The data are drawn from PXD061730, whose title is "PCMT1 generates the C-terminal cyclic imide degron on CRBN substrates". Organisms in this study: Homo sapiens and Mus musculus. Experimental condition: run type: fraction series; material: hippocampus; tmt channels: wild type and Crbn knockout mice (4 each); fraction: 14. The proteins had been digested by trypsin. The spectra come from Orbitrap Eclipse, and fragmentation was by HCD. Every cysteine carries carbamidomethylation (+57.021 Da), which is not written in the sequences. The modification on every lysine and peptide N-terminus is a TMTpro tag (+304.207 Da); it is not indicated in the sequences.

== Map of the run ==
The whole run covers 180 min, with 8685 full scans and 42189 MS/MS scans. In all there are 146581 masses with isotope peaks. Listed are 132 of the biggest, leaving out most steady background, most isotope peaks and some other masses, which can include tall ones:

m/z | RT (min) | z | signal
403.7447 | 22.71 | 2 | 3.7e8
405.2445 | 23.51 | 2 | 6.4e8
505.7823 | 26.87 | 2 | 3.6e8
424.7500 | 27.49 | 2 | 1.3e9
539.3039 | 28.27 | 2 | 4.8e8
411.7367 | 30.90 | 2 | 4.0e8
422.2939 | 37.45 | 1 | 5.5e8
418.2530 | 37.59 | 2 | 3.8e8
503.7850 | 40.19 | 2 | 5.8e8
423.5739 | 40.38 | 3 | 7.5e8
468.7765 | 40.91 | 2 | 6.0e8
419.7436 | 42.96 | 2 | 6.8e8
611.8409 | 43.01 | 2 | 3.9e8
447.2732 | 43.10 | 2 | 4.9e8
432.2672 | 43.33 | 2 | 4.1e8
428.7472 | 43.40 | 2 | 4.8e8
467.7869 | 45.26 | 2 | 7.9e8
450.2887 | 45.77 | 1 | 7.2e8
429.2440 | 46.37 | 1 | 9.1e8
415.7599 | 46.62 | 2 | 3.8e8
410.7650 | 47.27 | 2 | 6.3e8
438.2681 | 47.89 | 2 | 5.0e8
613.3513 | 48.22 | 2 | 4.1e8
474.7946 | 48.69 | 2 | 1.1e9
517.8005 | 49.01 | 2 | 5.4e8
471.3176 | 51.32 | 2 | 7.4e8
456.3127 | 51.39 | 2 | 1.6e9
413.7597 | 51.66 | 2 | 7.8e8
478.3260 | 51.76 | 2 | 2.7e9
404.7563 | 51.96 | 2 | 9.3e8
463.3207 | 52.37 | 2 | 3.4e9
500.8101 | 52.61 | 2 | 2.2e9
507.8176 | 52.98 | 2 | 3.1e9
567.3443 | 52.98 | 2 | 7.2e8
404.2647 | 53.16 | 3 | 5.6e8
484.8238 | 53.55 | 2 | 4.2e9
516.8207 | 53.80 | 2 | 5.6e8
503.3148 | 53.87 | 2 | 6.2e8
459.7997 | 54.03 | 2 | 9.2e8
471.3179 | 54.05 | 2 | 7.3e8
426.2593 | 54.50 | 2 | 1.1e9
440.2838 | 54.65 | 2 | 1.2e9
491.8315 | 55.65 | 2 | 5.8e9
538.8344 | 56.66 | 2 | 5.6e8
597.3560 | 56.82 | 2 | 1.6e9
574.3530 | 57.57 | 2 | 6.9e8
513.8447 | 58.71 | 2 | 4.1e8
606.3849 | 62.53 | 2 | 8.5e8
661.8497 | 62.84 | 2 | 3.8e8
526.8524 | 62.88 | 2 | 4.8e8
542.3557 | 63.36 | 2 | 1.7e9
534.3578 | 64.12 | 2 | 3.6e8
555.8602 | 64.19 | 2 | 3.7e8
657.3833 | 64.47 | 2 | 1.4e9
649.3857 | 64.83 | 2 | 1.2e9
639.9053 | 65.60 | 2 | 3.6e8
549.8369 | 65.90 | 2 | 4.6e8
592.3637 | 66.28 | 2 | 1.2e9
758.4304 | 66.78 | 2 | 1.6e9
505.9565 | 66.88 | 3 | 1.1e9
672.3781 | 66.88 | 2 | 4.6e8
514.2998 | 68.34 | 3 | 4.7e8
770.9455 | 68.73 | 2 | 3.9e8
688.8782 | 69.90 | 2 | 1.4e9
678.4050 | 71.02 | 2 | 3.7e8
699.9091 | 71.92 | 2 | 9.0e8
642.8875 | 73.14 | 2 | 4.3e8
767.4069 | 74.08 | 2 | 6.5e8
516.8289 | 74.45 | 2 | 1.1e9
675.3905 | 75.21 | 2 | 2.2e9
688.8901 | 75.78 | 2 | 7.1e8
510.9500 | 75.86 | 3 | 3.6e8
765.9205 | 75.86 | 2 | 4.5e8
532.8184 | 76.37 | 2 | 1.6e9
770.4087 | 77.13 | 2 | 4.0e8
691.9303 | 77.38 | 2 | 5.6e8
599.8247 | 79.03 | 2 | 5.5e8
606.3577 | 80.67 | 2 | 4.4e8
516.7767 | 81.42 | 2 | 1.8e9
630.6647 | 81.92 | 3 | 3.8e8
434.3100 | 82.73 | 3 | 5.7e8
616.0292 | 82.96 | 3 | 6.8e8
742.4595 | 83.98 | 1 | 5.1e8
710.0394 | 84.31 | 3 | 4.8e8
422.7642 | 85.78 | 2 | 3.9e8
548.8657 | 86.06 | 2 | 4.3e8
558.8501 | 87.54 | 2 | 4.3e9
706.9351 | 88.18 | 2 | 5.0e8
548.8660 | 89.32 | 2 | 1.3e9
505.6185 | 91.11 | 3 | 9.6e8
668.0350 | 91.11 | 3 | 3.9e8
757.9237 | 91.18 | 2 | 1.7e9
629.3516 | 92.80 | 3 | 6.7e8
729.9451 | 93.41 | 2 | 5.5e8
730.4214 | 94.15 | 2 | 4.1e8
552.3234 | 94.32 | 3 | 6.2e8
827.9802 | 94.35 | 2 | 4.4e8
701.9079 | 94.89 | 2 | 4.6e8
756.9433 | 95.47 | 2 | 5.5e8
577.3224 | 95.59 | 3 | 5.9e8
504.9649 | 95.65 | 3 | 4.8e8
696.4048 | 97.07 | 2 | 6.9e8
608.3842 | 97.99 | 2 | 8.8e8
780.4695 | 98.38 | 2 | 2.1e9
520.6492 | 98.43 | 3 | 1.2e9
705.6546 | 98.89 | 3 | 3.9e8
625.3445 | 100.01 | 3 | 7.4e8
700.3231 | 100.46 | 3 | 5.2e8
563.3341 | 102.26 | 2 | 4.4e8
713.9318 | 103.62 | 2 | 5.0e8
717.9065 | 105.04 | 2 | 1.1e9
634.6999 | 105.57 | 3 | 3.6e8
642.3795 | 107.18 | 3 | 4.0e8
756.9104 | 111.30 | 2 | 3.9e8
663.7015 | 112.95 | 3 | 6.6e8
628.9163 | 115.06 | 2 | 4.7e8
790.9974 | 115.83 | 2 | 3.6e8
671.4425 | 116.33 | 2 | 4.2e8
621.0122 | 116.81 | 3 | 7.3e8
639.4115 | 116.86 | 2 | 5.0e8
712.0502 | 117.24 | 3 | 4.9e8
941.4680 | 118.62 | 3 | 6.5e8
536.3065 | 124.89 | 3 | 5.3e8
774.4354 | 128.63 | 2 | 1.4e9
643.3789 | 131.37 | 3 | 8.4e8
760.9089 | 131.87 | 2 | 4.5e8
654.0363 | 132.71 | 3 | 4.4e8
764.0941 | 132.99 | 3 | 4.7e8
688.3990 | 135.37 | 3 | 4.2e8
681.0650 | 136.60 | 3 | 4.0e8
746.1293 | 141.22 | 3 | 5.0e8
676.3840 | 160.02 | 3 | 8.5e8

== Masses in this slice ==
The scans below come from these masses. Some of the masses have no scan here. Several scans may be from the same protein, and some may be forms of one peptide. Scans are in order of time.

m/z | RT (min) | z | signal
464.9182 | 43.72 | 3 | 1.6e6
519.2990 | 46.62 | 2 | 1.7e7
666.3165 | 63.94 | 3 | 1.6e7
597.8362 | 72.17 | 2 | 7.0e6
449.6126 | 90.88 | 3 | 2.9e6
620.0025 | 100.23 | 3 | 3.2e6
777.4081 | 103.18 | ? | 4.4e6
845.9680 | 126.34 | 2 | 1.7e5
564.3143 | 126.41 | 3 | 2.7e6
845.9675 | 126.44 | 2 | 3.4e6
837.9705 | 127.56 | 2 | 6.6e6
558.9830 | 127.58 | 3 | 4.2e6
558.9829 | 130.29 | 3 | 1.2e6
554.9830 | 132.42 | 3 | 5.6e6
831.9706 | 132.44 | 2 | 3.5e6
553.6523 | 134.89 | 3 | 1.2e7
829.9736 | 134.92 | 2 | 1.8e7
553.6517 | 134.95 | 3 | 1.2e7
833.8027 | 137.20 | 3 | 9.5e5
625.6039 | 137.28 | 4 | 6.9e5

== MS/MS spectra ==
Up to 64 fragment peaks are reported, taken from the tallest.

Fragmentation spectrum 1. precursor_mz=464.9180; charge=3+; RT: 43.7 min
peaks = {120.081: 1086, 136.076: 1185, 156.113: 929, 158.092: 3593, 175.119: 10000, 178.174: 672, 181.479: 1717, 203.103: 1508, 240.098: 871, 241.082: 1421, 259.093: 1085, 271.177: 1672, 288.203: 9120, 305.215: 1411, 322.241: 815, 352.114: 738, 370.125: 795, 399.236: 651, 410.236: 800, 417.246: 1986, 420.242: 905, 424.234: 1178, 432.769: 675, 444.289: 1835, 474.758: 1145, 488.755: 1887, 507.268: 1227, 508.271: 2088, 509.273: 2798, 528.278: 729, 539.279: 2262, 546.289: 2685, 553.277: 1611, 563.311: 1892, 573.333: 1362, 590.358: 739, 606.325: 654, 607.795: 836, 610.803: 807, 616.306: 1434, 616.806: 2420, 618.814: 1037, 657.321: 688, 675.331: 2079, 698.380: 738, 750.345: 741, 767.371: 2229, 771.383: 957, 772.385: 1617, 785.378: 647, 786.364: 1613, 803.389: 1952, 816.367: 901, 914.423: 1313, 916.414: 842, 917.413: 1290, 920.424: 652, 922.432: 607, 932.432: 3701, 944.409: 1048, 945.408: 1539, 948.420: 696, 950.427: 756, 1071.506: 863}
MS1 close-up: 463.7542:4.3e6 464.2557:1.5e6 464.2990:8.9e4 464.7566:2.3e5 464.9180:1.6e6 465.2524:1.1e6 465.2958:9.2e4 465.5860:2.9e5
Candidates:
#1 REQEEELR - confident, 99%
Fragment annotation:
175.119	y_1
288.203	y_2
932.432	y_7
158.092	y_1-NH3
546.289	y_4
675.331	y_5
417.246	y_3
803.389	y_6
488.755	b_5²⁺
271.177	y_2-NH3
786.364	y_6-NH3
553.277	b_6²⁺
241.082	EE-H2O internal
305.215	tag ion
573.333	b_2-NH3
914.423	y_7-H2O
424.234	b_4²⁺
259.093	EE internal
590.358	b_2
528.278	y_4-H2O
657.321	y_5-H2O
399.236	y_3-H2O
785.378	y_6-H2O

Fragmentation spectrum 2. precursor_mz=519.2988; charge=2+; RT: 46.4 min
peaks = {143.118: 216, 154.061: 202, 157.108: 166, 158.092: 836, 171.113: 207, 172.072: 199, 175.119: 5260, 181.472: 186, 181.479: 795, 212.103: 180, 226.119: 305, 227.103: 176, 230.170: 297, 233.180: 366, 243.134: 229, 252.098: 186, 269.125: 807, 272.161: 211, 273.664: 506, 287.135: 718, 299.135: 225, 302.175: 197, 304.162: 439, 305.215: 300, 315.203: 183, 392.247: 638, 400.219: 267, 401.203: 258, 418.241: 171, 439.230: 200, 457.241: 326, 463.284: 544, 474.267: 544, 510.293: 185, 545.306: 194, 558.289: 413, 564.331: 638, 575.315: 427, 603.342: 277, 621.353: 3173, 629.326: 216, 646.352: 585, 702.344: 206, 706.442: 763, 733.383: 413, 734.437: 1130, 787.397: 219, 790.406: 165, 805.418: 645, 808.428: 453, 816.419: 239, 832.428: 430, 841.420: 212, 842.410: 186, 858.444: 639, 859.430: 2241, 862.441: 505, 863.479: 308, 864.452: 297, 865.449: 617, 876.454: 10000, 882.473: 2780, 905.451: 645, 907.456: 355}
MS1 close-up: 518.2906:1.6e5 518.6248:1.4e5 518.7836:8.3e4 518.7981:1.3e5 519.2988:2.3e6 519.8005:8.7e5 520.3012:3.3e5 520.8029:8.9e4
Candidates:
#1 SATGLER - confident, 99%
Fragment annotation:
175.119	y_1
621.353	b_4
734.437	b_5
158.092	y_1-NH3
706.442	a_5
287.135	y_2-NH3
392.247	b_1
564.331	b_3
646.352	y_6
463.284	b_2
474.267	y_4
304.162	y_2
575.315	y_5
558.289	y_5-NH3
457.241	y_4-NH3
863.479	b_6
305.215	tag ion
603.342	b_4-H2O
400.219	y_3-NH3
401.203	TGLE internal
629.326	y_6-NH3
272.161	TGL internal
510.293	precursor-H2O²⁺
157.108	y_1-H2O

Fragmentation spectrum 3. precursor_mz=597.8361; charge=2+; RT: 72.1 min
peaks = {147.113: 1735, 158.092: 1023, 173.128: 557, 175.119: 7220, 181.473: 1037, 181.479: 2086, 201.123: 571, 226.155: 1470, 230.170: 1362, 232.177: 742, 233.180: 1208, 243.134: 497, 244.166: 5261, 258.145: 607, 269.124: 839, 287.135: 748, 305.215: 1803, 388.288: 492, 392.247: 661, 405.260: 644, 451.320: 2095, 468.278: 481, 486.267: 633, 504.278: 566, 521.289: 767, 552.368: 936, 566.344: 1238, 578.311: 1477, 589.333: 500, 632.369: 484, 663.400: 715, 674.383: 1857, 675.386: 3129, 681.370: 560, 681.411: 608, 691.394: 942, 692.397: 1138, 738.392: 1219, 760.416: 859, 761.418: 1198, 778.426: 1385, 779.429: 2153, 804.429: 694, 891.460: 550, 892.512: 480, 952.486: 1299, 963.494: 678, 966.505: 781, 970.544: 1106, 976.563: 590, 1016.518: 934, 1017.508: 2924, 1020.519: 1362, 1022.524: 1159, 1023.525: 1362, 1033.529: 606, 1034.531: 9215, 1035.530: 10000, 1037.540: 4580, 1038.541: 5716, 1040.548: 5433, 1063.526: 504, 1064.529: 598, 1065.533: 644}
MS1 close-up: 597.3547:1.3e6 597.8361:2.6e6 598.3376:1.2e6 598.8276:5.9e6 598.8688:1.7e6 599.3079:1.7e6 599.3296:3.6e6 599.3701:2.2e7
Candidates:
#1 SEGLSLER - confident, 99%
Fragment annotation:
175.119	y_1
674.383	y_6
305.215	tag ion
578.311	b_3
778.426	b_5
158.092	y_1-NH3
691.394	b_4
760.416	b_5-H2O
521.289	b_2
287.135	y_2-NH3
663.400	a_4
392.247	b_1
486.267	y_4-H2O
504.278	y_4

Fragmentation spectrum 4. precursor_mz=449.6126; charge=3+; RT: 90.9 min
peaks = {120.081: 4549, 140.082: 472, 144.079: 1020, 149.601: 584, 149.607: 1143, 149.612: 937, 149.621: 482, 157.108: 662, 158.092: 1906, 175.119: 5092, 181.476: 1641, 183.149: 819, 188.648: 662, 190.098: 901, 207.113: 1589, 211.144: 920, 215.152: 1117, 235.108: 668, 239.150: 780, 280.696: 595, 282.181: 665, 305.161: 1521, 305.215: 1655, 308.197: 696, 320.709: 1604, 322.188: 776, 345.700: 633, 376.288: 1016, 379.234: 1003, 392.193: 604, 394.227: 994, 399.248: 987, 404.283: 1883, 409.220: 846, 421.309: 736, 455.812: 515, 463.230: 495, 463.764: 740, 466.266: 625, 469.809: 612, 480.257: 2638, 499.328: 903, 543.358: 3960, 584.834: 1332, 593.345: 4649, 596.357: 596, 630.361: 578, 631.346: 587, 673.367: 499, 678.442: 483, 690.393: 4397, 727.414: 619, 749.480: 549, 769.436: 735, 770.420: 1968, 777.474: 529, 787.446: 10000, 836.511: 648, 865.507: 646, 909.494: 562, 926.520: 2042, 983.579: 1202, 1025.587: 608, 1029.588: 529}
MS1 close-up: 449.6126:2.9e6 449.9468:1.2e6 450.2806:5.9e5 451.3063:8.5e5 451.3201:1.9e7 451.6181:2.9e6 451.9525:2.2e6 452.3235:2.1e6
Candidates:
#1 VRPPLASFR - confident, 99%
Fragment annotation:
787.446	y_7
175.119	y_1
593.345	y_5
120.081	F immonium
690.393	y_6
543.358	b_2-NH3
480.257	y_4
926.520	y_8-NH3
770.420	y_7-NH3
158.092	y_1-NH3
404.283	b_1
305.215	tag ion
320.709	b_3-NH3²⁺
207.113	SF-CO internal
305.161	y_2-NH3
376.288	a_1
379.234	PPLA internal
394.227	y_7²⁺
211.144	PL internal
409.220	y_3
183.149	PL-CO internal
322.188	y_2
463.764	y_8-NH3²⁺
769.436	y_7-H2O
308.197	PPL internal
235.108	SF internal
282.181	PLA internal
157.108	y_1-H2O
345.700	y_6²⁺
466.266	PPLAS internal
469.809	b_6²⁺
392.193	y_3-NH3
280.696	b_2²⁺
673.367	y_6-NH3
463.230	y_4-NH3

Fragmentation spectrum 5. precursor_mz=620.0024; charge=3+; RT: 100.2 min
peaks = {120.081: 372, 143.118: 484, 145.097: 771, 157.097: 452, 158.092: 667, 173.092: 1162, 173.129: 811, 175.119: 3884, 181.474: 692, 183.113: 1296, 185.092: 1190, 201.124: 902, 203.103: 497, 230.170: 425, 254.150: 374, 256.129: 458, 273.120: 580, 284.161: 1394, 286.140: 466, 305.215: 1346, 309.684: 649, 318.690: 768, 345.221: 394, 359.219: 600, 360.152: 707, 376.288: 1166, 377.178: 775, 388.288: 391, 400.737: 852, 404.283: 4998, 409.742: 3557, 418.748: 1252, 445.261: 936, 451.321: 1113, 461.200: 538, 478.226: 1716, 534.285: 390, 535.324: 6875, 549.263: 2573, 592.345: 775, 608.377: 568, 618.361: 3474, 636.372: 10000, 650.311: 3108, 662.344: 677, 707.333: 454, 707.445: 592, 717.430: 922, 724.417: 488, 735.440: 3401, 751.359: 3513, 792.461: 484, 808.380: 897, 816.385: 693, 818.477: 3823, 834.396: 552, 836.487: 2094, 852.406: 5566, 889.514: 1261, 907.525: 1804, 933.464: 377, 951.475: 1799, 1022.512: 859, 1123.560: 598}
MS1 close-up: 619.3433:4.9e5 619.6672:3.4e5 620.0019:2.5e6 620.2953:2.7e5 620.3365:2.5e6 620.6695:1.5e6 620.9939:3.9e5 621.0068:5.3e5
Candidates:
#1 VMTVTAVTTTATSDR - confident, 99%
Fragment annotation:
636.372	b_3
535.324	b_2
852.406	y_8
404.283	b_1
175.119	y_1
818.477	b_5-H2O
751.359	y_7
618.361	b_3-H2O
735.440	b_4
650.311	y_6
549.263	y_5
836.487	b_5
907.525	b_6
951.475	y_9
478.226	y_4
305.215	tag ion
183.113	TV-H2O internal
889.514	b_6-H2O
185.092	TT-H2O internal
376.288	a_1
173.092	TA internal
717.430	b_4-H2O
201.124	TV internal
1022.512	y_10
173.129	TV-CO internal
377.178	y_3
145.097	TA-CO internal
360.152	y_3-NH3
662.344	y_13²⁺
158.092	y_1-NH3
1123.560	y_11
707.445	a_4
273.120	y_2-NH3
608.377	a_3
834.396	y_8-H2O
461.200	y_4-NH3
203.103	TT internal
933.464	y_9-H2O

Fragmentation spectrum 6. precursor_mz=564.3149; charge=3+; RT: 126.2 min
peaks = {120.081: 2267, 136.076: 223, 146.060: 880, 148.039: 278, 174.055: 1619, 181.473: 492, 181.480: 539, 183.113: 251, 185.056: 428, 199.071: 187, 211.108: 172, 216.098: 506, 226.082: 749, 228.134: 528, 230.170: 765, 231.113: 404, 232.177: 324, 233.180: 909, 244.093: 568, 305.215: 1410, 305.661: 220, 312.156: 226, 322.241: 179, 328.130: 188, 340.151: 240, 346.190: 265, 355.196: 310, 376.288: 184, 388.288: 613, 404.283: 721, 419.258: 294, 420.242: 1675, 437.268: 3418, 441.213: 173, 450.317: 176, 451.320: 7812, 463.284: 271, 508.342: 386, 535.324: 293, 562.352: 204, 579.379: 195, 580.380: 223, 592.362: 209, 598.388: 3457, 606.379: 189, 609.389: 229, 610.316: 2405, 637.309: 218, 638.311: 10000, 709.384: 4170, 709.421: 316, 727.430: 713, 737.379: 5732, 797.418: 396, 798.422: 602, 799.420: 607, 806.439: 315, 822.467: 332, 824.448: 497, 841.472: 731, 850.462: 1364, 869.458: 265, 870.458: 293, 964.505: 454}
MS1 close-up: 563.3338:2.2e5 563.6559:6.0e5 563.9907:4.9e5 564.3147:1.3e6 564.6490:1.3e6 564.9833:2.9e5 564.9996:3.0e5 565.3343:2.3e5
Candidates:
#1 DW(+31.99)VLNEFK - fairly confident, 90%
Fragment annotation:
638.311	b_2
451.320	y_1
737.379	b_3
709.384	a_3
598.388	y_2
610.316	a_2
120.081	F immonium
420.242	b_1
305.215	tag ion
850.462	b_4
226.082	NE-H2O internal
841.472	y_4
727.430	y_3
244.093	NE internal
228.134	LN internal
216.098	NE-CO internal
824.448	y_4-NH3
964.505	b_5
822.467	a_4
709.421	y_3-H2O
580.380	y_2-H2O

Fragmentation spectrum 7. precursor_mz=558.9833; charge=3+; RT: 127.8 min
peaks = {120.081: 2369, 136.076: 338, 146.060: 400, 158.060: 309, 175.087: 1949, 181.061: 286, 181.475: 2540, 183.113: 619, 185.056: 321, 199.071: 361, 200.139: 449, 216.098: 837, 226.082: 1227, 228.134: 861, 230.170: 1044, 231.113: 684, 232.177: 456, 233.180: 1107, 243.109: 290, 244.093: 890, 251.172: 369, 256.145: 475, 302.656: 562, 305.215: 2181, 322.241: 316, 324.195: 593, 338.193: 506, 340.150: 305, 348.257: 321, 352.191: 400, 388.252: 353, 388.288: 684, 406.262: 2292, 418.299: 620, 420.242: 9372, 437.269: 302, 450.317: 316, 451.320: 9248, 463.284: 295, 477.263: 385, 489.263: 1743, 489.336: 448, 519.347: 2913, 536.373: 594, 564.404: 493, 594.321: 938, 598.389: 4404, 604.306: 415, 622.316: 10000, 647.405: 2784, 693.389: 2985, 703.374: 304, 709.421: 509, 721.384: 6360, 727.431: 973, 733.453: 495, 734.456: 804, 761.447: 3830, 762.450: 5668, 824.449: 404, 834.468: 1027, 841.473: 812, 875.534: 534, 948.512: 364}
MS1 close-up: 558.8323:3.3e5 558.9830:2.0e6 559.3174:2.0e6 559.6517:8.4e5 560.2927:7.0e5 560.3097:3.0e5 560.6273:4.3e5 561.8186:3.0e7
Against scan 6, this peptide measures about 15.99 Da lighter. Shared peaks include that scan's b_1, y_1, y_2, y_3 and y_4. Moved by the same mass: scan 6's b_2 to 622.316, b_3 to 721.384, b_4 to 834.468, b_5 to 948.512.
Candidates:
#1 DW(+15.99)VLNEFK - fairly confident, 90%
Fragment annotation:
622.316	b_2
420.242	b_1
451.320	y_1
721.384	b_3
598.389	y_2
693.389	a_3
120.081	F immonium
305.215	tag ion
226.082	NE-H2O internal
834.468	b_4
727.431	y_3
594.321	a_2
244.093	NE internal
228.134	LN internal
216.098	NE-CO internal
841.473	y_4
709.421	y_3-H2O
200.139	LN-CO internal
604.306	b_2-H2O
824.449	y_4-NH3
948.512	b_5
703.374	b_3-H2O

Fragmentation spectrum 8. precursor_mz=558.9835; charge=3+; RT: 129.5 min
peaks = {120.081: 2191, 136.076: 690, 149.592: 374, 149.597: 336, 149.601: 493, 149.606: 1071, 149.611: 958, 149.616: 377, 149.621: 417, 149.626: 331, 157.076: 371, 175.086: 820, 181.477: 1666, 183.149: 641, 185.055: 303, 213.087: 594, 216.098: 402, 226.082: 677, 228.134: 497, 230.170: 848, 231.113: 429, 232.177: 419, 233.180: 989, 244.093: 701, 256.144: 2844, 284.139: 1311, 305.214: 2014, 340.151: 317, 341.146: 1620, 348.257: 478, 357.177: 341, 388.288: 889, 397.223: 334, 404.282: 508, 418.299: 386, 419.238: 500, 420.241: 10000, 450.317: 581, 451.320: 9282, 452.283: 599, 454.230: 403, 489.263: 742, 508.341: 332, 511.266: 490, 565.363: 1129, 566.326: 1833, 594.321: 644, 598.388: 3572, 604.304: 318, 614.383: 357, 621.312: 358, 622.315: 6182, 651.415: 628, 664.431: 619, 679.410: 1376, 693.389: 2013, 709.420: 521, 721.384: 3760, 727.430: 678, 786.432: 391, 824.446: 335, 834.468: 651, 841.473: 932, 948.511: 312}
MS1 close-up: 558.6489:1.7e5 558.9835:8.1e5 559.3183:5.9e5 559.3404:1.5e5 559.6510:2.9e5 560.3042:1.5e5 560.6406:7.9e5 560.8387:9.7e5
The same precursor as scan 7, but 2 min later. Recurring here: scan 7's b_2, b_3, b_4, b_5, y_1, y_2, y_3 and y_4.
Candidates:
#1 DW(+15.99)VLNEFK - fairly confident, 90%
Fragment annotation:
420.241	b_1
451.320	y_1
622.315	b_2
721.384	b_3
598.388	y_2
120.081	F immonium
305.214	tag ion
693.389	a_3
841.473	y_4
244.093	NE internal
727.430	y_3
226.082	NE-H2O internal
834.468	b_4
594.321	a_2
709.420	y_3-H2O
419.238	y_7³⁺
228.134	LN internal
216.098	NE-CO internal
357.177	LNE internal
824.446	y_4-NH3
604.304	b_2-H2O
948.511	b_5

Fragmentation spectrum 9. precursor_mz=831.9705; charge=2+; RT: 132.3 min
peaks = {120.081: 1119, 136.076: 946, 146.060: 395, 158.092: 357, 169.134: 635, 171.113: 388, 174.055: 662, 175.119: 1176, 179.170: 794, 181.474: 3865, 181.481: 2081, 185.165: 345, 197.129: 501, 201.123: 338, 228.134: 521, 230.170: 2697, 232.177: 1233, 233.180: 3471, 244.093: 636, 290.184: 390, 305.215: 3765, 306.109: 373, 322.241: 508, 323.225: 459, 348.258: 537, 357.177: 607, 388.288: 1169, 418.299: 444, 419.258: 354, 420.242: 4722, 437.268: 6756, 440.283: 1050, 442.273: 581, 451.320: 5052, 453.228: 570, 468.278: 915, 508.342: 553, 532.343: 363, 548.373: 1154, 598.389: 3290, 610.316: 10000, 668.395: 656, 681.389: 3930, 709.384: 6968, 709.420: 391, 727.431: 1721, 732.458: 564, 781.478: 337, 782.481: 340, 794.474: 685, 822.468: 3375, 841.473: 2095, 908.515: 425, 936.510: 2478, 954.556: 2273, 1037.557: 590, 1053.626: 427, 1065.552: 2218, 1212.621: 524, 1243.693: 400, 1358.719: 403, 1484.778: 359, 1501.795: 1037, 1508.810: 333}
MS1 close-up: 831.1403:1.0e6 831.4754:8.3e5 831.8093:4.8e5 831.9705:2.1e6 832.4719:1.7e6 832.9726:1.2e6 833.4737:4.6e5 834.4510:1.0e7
Against scan 7, the neutral mass is about 12.00 Da lighter. Shared peaks include that scan's b_1, y_1, y_2, y_3 and y_4. Moved by the same mass: scan 7's b_2 to 610.316, b_3 to 709.384, b_4 to 822.468, b_5 to 936.510.
Candidates:
#1 DW(+3.99)VLNEFK - fairly confident, 90%
Fragment annotation:
610.316	b_2
709.384	b_3
451.320	y_1
420.242	b_1
681.389	a_3
305.215	tag ion
822.468	b_4
598.389	y_2
936.510	b_5
954.556	y_5
1065.552	b_6
841.473	y_4
727.431	y_3
120.081	F immonium
794.474	a_4
244.093	NE internal
357.177	LNE internal
1037.557	a_6
1212.621	b_7
228.134	LN internal
1053.626	y_6
908.515	a_5
1243.693	y_7
709.420	y_3-H2O

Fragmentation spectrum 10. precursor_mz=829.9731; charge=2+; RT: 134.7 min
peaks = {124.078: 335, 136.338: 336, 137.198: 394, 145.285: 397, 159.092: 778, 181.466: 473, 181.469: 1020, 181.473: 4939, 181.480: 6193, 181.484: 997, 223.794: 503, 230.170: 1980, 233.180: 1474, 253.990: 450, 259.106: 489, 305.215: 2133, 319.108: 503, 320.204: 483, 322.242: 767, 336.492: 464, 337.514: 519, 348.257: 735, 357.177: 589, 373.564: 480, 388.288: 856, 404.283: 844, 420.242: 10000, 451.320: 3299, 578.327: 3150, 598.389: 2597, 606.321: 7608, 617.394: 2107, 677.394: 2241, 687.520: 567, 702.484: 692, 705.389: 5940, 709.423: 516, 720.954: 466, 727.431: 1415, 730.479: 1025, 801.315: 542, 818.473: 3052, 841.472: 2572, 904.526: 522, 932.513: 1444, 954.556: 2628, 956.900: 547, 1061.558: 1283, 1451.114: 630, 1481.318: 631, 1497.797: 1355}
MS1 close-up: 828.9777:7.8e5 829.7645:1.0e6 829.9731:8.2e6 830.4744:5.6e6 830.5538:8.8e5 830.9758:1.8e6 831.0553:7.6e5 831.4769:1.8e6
Compared with scan 9, the neutral mass is about 3.99 Da lighter. The peaks in common include that scan's b_1, y_1, y_2, y_3, y_4 and y_5. Shifted by that mass: scan 9's b_2 to 606.321, b_3 to 705.389, b_4 to 818.473, b_5 to 932.513, b_6 to 1061.558.
Candidates:
#1 DWVLNEFK - confident, 99%
Fragment annotation:
420.242	b_1
606.321	b_2
705.389	b_3
451.320	y_1
578.327	a_2
818.473	b_4
954.556	y_5
598.389	y_2
841.472	y_4
677.394	a_3
305.215	tag ion
932.513	b_5
727.431	y_3
1061.558	b_6
159.092	W immonium
357.177	LNE internal
904.526	a_5
709.423	y_3-H2O

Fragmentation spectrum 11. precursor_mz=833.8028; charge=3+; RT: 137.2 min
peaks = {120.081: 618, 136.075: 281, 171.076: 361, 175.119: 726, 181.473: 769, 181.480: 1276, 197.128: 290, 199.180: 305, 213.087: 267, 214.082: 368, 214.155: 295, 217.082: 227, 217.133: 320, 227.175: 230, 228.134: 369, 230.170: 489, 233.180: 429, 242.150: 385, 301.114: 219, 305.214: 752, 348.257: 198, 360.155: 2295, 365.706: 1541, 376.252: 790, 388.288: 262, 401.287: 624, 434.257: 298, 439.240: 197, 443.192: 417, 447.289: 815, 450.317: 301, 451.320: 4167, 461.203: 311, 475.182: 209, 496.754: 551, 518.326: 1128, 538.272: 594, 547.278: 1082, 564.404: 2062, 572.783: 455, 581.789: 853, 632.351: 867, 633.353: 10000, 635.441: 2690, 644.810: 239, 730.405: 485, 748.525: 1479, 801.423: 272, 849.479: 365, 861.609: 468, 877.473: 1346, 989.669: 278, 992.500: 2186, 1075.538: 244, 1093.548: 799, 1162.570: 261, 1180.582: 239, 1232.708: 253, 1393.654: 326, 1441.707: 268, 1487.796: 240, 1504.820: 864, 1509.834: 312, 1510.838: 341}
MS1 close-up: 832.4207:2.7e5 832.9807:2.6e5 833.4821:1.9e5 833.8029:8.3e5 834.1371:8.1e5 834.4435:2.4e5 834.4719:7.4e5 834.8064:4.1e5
Candidates:
#1 AAADPFDTSSGSVQLIAIK - confident, 99%
Fragment annotation:
633.353	b_4
451.320	y_1
635.441	y_3
360.155	DPF internal
992.500	b_7
564.404	y_2
748.525	y_4
877.473	b_6
518.326	b_3
447.289	b_2
1093.548	b_8
376.252	b_1
305.214	tag ion
120.081	F immonium
730.405	b_5
861.609	y_5
242.150	QL internal
228.134	VQ internal
849.479	a_6
1393.654	b_12-H2O
461.203	PFDT internal
199.180	LI-CO internal
214.155	QL-CO internal
989.669	y_6
213.087	DP internal
1162.570	b_9-H2O
1075.538	b_8-H2O
1180.582	b_9
227.175	LI internal
217.082	DT internal
475.182	DPFD internal
348.257	a_1

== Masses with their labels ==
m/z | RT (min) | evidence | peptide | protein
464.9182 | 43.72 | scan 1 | REQEEELR | Hdgfl2
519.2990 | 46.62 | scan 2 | SATGLER | Inpp4a
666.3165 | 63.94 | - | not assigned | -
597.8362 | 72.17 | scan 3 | SEGLSLER | Hdgfl2
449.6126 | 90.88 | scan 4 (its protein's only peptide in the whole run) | VRPPLASFR | Clcn2 (rests on one peptide)
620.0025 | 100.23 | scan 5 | VMTVTAVTTTATSDR | Hdgfl2
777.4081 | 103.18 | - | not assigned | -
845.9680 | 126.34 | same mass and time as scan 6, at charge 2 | DW(+31.99)VLNEFK | Ddx5
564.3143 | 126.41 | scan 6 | DW(+31.99)VLNEFK | Ddx5
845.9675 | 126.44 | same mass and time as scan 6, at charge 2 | DW(+31.99)VLNEFK | Ddx5
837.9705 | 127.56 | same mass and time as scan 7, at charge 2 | DW(+15.99)VLNEFK | Ddx5
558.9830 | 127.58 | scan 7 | DW(+15.99)VLNEFK | Ddx5
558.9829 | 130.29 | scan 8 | DW(+15.99)VLNEFK | Ddx5
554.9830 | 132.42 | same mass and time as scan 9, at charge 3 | DW(+3.99)VLNEFK | Ddx5
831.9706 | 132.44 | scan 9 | DW(+3.99)VLNEFK | Ddx5
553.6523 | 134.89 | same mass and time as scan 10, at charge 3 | DWVLNEFK | Ddx5
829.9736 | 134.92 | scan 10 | DWVLNEFK | Ddx5
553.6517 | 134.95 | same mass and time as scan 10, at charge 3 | DWVLNEFK | Ddx5
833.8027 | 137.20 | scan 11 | AAADPFDTSSGSVQLIAIK | RIKEN cDNA D430041D05 gene (A0A2R8VKG2)
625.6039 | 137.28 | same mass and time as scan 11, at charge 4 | AAADPFDTSSGSVQLIAIK | RIKEN cDNA D430041D05 gene (A0A2R8VKG2)

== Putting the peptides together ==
- Scans 1, 3 and 5: 3 peptides of Hepatoma-derived growth factor-related protein 2 (Hdgfl2, Q3UMU9). These scans cover residues 125-139, 337-344 and 450-457 of its 669 residues.